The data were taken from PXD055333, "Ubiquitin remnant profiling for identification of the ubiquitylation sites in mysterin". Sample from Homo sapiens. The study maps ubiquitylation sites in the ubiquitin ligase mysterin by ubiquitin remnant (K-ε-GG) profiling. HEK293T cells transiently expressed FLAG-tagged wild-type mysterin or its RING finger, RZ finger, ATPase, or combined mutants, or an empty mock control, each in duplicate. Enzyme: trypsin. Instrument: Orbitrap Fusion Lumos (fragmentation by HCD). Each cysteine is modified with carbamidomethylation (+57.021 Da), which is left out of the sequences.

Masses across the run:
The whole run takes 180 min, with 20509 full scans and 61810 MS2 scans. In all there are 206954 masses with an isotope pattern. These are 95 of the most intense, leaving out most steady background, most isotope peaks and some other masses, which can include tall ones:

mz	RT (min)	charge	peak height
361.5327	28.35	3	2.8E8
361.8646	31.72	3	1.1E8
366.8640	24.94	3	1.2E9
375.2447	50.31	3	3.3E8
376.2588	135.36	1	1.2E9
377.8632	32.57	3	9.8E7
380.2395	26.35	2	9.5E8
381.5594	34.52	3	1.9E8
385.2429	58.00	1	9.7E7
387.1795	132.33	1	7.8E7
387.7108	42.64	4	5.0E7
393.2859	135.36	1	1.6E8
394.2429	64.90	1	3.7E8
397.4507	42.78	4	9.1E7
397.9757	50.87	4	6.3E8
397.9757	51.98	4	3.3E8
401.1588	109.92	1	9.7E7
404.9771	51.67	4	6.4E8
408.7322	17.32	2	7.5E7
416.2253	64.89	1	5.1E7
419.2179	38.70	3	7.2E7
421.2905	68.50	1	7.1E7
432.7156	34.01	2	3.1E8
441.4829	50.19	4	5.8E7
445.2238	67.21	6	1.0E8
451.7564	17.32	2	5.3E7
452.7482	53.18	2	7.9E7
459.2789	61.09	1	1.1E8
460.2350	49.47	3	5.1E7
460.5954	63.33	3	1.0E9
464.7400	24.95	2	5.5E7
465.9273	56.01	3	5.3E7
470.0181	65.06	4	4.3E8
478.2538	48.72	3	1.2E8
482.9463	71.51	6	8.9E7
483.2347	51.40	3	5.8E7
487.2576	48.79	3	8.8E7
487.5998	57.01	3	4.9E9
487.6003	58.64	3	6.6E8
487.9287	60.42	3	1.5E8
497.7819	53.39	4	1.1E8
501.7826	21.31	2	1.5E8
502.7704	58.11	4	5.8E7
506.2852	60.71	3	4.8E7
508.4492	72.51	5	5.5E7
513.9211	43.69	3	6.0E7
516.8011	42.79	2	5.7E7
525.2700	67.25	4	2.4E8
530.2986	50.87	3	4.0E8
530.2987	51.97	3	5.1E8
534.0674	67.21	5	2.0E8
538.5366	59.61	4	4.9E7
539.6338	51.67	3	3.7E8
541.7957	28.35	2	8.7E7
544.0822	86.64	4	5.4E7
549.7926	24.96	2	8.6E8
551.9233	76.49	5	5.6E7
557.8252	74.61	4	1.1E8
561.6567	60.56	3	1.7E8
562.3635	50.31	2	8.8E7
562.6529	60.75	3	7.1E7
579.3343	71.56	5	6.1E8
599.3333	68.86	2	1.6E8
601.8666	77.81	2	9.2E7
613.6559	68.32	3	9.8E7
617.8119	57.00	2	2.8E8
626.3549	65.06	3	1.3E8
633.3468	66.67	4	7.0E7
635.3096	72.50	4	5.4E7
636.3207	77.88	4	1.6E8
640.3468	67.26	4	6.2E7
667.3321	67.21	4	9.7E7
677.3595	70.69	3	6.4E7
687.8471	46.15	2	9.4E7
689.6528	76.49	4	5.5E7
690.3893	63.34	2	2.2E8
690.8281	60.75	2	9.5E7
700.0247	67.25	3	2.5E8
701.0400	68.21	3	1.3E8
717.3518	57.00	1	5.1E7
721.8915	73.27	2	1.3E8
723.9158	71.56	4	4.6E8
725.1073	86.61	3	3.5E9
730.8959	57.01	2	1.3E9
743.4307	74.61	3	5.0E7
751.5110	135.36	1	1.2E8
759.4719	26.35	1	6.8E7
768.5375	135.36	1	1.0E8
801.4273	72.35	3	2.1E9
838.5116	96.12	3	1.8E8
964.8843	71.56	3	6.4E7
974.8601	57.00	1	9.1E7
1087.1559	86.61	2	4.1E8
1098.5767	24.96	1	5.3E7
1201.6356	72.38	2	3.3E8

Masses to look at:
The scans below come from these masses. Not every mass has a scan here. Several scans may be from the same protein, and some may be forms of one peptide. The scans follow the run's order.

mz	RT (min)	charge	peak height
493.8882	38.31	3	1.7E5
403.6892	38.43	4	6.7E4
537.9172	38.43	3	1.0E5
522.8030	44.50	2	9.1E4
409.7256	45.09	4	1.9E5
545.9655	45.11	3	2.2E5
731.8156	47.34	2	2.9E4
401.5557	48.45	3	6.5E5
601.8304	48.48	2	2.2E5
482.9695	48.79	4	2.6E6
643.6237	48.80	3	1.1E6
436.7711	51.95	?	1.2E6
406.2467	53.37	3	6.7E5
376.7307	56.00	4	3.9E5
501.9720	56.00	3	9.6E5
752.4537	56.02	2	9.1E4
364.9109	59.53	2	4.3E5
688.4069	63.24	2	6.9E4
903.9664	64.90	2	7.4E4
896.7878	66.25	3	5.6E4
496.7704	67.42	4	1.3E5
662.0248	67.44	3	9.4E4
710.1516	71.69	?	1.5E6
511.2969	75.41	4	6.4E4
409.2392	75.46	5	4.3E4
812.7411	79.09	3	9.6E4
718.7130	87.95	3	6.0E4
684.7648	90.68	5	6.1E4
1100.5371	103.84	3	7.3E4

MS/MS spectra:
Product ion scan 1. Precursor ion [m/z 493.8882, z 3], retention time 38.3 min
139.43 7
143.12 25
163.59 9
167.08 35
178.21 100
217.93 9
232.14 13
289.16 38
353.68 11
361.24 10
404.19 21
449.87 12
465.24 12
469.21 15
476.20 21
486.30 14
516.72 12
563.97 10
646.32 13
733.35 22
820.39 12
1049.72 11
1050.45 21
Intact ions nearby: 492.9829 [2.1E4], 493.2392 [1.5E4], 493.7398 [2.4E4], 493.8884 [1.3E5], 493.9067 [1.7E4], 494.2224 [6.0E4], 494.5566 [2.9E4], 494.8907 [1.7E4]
Sequences that fit:
  QMGIDDSSK(gg)DNR (prob. 0.99)
Annotation: {"289.16": "y_2", "404.19": "y_3", "646.32": "y_4", "733.35": "y_5", "820.39": "y_6", "1050.45": "y_8", "516.72": "y_8-H2O^2"}

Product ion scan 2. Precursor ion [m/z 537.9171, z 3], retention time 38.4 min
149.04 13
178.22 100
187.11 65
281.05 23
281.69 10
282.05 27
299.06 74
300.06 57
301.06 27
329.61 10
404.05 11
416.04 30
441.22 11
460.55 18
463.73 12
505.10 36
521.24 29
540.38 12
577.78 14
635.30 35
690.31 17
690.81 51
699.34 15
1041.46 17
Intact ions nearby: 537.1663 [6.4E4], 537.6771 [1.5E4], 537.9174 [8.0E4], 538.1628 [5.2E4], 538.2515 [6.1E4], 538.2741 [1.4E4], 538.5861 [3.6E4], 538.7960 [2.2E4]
Sequences that fit:
  DVQDLDGGK(gg)EHER (prob. 0.99)
Annotation: {"441.22": "y_3", "463.73": "y_7^2", "1041.46": "y_8", "521.24": "y_8^2", "577.78": "y_9^2", "635.30": "y_10^2", "699.34": "y_11^2", "690.31": "y_11-H2O^2", "690.81": "y_11-NH3^2", "187.11": "a_2"}

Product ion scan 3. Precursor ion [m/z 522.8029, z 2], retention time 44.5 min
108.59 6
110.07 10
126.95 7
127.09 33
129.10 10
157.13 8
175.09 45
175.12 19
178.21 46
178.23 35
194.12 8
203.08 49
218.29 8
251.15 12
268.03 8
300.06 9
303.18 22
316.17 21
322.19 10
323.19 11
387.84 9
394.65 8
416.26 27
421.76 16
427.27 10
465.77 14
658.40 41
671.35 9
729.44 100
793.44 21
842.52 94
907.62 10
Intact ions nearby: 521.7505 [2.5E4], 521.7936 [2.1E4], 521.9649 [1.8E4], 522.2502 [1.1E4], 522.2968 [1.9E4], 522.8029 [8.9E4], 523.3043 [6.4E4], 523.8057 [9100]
Sequences that fit:
  AMLAK(gg)LQR (prob. 0.99)
Annotation: {"175.12": "y_1", "303.18": "y_2", "416.26": "y_3", "658.40": "y_4", "729.44": "y_5", "842.52": "y_6", "421.76": "y_6^2", "203.08": "b_2", "316.17": "b_3", "175.09": "a_2", "427.27": "int LAK(gg)"}

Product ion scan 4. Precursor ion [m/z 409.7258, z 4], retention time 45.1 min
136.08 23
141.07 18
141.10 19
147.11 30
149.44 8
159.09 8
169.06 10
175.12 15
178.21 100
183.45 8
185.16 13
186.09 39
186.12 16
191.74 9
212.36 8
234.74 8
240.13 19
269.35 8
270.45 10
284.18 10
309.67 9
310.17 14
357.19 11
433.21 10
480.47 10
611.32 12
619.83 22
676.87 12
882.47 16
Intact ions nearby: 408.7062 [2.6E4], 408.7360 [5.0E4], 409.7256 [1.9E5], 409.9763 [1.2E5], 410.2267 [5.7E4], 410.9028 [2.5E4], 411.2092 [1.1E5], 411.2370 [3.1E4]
Sequences that fit:
  ANVINK(gg)QEHDIIK (prob. 0.90)
Annotation: {"147.11": "y_1", "619.83": "y_9^2", "186.09": "b_2", "882.47": "b_7", "611.32": "y_9-NH3^2", "169.06": "b_2-NH3"}

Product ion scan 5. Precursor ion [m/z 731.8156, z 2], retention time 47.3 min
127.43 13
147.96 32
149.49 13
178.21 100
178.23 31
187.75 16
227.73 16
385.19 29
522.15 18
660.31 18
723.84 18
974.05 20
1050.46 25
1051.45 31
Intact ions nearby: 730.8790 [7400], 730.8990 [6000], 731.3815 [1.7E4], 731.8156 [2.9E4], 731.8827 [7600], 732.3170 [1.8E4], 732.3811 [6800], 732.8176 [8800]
Sequences that fit:
  (pyro)-QMGIDDSSK(gg)DNR (prob. 0.60)
  other (prob. 0.40)
Annotation: {"1050.46": "y_8"}

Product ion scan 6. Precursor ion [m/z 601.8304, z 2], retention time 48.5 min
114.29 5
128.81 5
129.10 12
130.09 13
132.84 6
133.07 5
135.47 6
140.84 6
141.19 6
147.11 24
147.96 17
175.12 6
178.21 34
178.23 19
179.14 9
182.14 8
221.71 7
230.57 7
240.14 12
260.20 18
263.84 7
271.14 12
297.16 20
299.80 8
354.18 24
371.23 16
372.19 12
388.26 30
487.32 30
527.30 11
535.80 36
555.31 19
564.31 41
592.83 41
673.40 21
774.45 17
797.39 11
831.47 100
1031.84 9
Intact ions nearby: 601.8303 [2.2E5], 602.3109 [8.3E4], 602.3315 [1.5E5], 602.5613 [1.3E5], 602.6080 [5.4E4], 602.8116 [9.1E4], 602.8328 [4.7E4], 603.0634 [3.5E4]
Sequences that fit:
  EK(gg)GTWVQLK (prob. 0.99)
Annotation: {"147.11": "y_1", "260.20": "y_2", "388.26": "y_3", "487.32": "y_4", "673.40": "y_5", "774.45": "y_6", "831.47": "y_7", "372.19": "b_2", "129.10": "y_1-H2O", "130.09": "y_1-NH3", "371.23": "y_3-NH3", "354.18": "b_2-H2O", "797.39": "b_6-H2O", "592.83": "p-H2O^2", "527.30": "int WVQL"}

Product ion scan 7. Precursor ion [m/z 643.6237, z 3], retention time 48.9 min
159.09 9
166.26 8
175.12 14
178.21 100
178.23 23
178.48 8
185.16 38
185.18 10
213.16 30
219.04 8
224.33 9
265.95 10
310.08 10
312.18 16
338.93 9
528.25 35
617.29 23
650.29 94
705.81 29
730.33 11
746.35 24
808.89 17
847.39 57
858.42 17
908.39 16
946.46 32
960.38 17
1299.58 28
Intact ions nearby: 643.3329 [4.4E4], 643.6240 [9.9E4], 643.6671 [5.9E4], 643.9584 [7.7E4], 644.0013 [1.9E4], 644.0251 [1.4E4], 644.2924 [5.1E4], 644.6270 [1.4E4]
Sequences that fit:
  LSNWEPK(gg)DDAMSEHR (prob. 0.99)
Annotation: {"175.12": "y_1", "312.18": "y_2", "528.25": "y_4", "730.33": "y_6", "960.38": "y_8", "1299.58": "y_10", "650.29": "y_10^2", "908.39": "y_14^2", "705.81": "y_11-H2O^2", "159.09": "imm(W)"}

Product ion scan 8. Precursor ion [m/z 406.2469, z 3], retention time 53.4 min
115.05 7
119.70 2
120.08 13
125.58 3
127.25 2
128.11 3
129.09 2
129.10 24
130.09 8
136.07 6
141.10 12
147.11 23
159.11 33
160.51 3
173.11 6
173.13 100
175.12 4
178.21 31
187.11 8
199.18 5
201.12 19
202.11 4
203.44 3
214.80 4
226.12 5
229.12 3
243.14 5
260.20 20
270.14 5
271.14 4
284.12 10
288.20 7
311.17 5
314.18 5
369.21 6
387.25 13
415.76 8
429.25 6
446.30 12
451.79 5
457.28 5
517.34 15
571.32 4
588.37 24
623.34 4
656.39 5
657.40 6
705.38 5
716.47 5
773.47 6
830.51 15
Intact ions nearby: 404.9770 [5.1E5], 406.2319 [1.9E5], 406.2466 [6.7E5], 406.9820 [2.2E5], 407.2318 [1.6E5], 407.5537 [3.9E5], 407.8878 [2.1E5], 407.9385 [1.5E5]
Sequences that fit:
  SLSVK(gg)AASVLK (prob. 0.99)
Annotation: {"147.11": "y_1", "260.20": "y_2", "446.30": "y_4", "517.34": "y_5", "588.37": "y_6", "830.51": "y_7", "415.76": "y_7^2", "201.12": "b_2", "129.10": "y_1-H2O", "130.09": "y_1-NH3", "270.14": "b_3-H2O", "369.21": "b_4-H2O", "173.13": "a_2", "159.11": "int SV-CO", "187.11": "int SV", "314.18": "int K(gg)A", "429.25": "int SVK(gg)"}

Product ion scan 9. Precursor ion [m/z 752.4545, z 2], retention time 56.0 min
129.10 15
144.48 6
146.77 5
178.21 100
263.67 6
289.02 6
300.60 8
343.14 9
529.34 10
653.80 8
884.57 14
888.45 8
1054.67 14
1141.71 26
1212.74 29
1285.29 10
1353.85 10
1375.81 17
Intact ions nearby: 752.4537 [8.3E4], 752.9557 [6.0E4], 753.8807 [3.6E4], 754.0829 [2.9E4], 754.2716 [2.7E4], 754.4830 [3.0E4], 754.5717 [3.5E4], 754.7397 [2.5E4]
Sequences that fit:
  KYASGLLK(gg)AGLIR (prob. 0.99)
Annotation: {"529.34": "y_5", "884.57": "y_7", "1054.67": "y_9", "1141.71": "y_10", "1212.74": "y_11", "1375.81": "y_12"}

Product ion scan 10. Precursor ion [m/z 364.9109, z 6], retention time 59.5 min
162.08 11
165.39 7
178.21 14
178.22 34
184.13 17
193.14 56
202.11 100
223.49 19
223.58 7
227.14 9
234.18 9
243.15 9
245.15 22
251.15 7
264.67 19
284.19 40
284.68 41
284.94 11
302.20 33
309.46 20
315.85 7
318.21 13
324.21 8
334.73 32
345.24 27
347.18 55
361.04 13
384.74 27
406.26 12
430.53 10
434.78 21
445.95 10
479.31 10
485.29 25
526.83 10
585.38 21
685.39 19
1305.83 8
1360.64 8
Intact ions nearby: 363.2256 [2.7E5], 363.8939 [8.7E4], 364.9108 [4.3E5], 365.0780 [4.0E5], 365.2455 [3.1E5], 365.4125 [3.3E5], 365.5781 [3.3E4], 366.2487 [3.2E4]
Sequences that fit: no peptide assigned

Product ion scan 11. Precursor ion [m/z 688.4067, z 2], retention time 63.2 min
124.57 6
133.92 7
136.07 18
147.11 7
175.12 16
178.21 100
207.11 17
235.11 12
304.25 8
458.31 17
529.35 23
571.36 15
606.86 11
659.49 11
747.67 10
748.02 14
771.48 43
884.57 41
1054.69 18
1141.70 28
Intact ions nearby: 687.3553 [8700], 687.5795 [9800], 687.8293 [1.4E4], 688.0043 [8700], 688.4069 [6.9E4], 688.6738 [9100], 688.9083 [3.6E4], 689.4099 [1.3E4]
Compared with scan 9, this peptide measures about 128.10 Da lighter. Recurring here: scan 9's y_5, y_7, y_9 and y_10.
Sequences that fit:
  YASGLLK(gg)AGLIR (prob. 0.99)
Annotation: {"175.12": "y_1", "458.31": "y_4", "529.35": "y_5", "771.48": "y_6", "884.57": "y_7", "1054.69": "y_9", "1141.70": "y_10", "571.36": "y_10^2", "606.86": "y_11^2", "235.11": "b_2", "207.11": "a_2", "136.07": "imm(Y)"}

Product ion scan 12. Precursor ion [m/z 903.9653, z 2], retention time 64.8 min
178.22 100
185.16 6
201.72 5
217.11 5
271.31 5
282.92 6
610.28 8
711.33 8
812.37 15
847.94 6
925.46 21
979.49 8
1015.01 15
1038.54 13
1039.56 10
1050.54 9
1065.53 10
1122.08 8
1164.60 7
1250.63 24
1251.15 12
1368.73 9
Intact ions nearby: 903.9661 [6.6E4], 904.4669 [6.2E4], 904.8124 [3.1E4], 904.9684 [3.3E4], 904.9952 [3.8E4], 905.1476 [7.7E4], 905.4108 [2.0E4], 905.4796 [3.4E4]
Sequences that fit:
  (pyro)-QTVQSK(gg)ILTTGENYK (prob. 0.90)
Annotation: {"610.28": "y_5", "711.33": "y_6", "812.37": "y_7", "925.46": "y_8", "1038.54": "y_9"}

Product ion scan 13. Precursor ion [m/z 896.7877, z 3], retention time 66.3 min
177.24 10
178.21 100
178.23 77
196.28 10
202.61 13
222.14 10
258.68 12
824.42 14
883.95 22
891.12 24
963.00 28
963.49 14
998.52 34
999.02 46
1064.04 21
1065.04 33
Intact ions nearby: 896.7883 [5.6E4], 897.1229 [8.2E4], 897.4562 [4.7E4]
Sequences that fit:
  AFTK(gg)MASAPASYGSTTTKPMGLLSR (prob. 0.60)
  other (prob. 0.40)
Annotation: {"883.95": "y_17^2", "963.00": "y_19^2", "998.52": "y_20^2", "1064.04": "y_21^2", "891.12": "p-NH3^3", "999.02": "y_20^2+i"}

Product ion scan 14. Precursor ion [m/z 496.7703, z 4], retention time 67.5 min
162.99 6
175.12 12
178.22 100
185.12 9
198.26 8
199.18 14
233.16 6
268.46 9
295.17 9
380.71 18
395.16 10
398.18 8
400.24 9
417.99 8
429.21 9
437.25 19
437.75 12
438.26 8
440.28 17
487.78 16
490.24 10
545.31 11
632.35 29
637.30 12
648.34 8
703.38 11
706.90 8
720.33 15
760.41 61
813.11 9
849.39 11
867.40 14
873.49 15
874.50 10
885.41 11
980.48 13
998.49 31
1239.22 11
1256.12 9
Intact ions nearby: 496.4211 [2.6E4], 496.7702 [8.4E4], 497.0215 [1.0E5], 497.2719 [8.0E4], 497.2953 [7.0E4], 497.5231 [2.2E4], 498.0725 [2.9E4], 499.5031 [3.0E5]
Sequences that fit:
  EQHIETFLILGASQK(gg)R (prob. 0.99)
Annotation: {"175.12": "y_1", "545.31": "y_3", "632.35": "y_4", "703.38": "y_5", "760.41": "y_6", "380.71": "y_6^2", "873.49": "y_7", "437.25": "y_7^2", "395.16": "b_3", "637.30": "b_5", "885.41": "b_7", "998.49": "b_8", "400.24": "y_2-NH3", "490.24": "b_4-H2O", "720.33": "b_6-H2O", "867.40": "b_7-H2O", "980.48": "b_8-H2O"}

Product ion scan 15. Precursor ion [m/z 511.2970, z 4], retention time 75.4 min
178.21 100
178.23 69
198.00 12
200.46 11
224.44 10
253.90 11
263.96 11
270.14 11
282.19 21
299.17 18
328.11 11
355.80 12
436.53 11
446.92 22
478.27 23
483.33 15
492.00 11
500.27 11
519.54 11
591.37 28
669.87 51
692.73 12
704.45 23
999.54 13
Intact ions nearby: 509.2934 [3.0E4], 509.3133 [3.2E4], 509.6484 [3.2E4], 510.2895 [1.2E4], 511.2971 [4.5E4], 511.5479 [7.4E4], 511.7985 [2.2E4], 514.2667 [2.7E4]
Sequences that fit:
  LLHNILPK(gg)DVAAHFLAR (prob. 0.90)
Annotation: {"999.54": "y_9", "500.27": "y_9^2", "669.87": "y_11^2", "446.92": "y_11^3", "478.27": "b_4", "591.37": "b_5", "704.45": "b_6"}

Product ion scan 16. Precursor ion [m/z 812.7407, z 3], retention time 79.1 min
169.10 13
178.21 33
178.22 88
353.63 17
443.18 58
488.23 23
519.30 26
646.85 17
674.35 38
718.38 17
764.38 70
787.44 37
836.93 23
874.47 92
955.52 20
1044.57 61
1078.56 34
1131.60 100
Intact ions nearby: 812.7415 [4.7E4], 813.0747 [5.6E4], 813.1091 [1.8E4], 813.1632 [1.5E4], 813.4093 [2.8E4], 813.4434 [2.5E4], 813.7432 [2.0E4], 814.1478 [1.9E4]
Sequences that fit:
  NMK(gg)YIPTEDVSGLSLEEQLR (prob. 0.90)
Annotation: {"674.35": "y_5", "787.44": "y_6", "874.47": "y_7", "1044.57": "y_9", "1131.60": "y_10", "836.93": "y_15^2", "488.23": "b_3", "764.38": "b_5", "443.18": "int PTED", "519.30": "int K(gg)YI"}

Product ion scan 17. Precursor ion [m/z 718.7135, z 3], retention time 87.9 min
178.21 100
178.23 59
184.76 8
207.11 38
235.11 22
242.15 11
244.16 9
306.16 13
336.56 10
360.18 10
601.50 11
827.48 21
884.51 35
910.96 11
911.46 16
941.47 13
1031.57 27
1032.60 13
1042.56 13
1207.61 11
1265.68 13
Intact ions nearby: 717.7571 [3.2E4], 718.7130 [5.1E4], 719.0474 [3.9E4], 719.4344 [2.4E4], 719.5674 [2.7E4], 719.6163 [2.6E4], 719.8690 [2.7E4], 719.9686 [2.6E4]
Sequences that fit:
  SFIGQNK(gg)SFFGPLELVEK (prob. 0.90)
Annotation: {"827.48": "y_7", "884.51": "y_8", "1031.57": "y_9", "1265.68": "y_11", "235.11": "b_2", "207.11": "a_2"}

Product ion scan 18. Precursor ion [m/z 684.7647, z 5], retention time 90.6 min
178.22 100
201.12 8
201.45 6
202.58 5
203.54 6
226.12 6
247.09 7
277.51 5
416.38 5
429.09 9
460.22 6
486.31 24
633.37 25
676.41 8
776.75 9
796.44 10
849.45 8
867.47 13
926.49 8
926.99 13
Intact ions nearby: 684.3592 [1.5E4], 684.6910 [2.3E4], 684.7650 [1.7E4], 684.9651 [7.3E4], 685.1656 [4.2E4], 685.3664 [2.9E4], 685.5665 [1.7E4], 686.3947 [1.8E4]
Sequences that fit:
  DIVHKPGPIVLTVAK(gg)CWDPSPQAYFTLPR (prob. 0.30)
  DIVHK(gg)PGPIVLTVAKCWDPSPQAYFTLPR (prob. 0.25)
  other (prob. 0.45)
Annotation, assuming the first: {"486.31": "y_4", "633.37": "y_5", "796.44": "y_6", "867.47": "y_7", "776.75": "b_20^3", "849.45": "y_7-H2O", "676.41": "b_13-H2O^2", "201.12": "a_2", "460.22": "int PQAY"}

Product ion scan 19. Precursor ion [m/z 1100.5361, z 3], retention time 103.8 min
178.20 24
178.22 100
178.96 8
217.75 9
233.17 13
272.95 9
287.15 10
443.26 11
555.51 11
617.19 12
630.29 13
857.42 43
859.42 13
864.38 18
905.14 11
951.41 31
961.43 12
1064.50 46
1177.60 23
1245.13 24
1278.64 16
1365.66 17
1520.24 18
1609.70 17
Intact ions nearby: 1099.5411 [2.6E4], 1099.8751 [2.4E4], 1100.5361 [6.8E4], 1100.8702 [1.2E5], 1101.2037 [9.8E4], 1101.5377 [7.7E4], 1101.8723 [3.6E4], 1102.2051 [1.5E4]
Sequences that fit:
  LFPGPSYQNIK(gg)SIMEDSTILSDWTNSNK (prob. 0.90)
Annotation: {"864.38": "y_7", "951.41": "y_8", "1064.50": "y_9", "1177.60": "y_10", "1278.64": "y_11", "1365.66": "y_12", "1520.24": "b_26^2", "233.17": "a_2", "630.29": "int PGPSYQ"}

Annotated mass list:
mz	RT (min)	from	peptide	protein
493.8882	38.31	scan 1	QMGIDDSSK(gg)DNR	ADCY6
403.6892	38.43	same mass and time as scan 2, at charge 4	DVQDLDGGK(gg)EHER	RUFY1
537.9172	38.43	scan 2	DVQDLDGGK(gg)EHER	RUFY1
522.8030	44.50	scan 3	AMLAK(gg)LQR	ADCY6
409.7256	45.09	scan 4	ANVINK(gg)QEHDIIK	BIRC2
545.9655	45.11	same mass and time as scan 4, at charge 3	ANVINK(gg)QEHDIIK	BIRC2
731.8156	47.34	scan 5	(pyro)-QMGIDDSSK(gg)DNR (uncertain)	ADCY6, if the peptide is right
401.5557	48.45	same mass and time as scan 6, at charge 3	EK(gg)GTWVQLK	RPL21
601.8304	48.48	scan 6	EK(gg)GTWVQLK	RPL21
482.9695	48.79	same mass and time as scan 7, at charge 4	LSNWEPK(gg)DDAMSEHR	BIRC2
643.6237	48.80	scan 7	LSNWEPK(gg)DDAMSEHR	BIRC2
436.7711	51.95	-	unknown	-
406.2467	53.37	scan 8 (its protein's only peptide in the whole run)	SLSVK(gg)AASVLK	PRKCI (rests on one peptide)
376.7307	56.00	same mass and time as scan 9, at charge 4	KYASGLLK(gg)AGLIR	DVL2
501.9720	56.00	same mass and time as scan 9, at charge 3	KYASGLLK(gg)AGLIR	DVL2
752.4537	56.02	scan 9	KYASGLLK(gg)AGLIR	DVL2
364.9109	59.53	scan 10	unknown	-
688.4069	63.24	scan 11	YASGLLK(gg)AGLIR	DVL2
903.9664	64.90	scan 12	(pyro)-QTVQSK(gg)ILTTGENYK	BIRC2
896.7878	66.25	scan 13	AFTK(gg)MASAPASYGSTTTKPMGLLSR (uncertain)	SCFD1, if the peptide is right
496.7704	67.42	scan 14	EQHIETFLILGASQK(gg)R	ADCY6
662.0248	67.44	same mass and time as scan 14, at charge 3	EQHIETFLILGASQK(gg)R	ADCY6
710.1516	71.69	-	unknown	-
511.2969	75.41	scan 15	LLHNILPK(gg)DVAAHFLAR	ADCY6 (or a close relative)
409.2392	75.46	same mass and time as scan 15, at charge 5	LLHNILPK(gg)DVAAHFLAR	ADCY6 (or a close relative)
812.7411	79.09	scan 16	NMK(gg)YIPTEDVSGLSLEEQLR	BIRC2
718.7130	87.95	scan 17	SFIGQNK(gg)SFFGPLELVEK	RUFY1
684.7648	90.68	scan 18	DIVHKPGPIVLTVAK(gg)CWDPSPQAYFTLPR (only a guess)	DVL2, if the peptide is right
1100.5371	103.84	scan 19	LFPGPSYQNIK(gg)SIMEDSTILSDWTNSNK	BIRC2

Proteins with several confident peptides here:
- Scans 1, 3, 14 and 15: 4 peptides of Adenylate cyclase type 6 (ADCY6, O43306). These scans cover residues 544-559, 564-571, 601-612 and 947-963 of its 1168 residues. 1 of the peptides could also come from a close relative. Scan 5 may belong here too.
- Scans 2 and 17: 2 peptides of RUN and FYVE domain-containing protein 1 (RUFY1, Q96T51). These scans cover residues 165-182 and 288-300 of its 708 residues.
- Scans 4, 7, 12, 16 and 19: 5 peptides of Baculoviral IAP repeat-containing protein 2 (BIRC2, Q13490). These scans cover residues 9-36, 227-241, 411-425, 485-497 and 544-563 of its 618 residues.
- Scans 9 and 11: 2 peptides of Segment polarity protein dishevelled homolog DVL-2 (DVL2, O14641). These scans cover residues 477-489 of its 736 residues. Scan 18 may belong here too.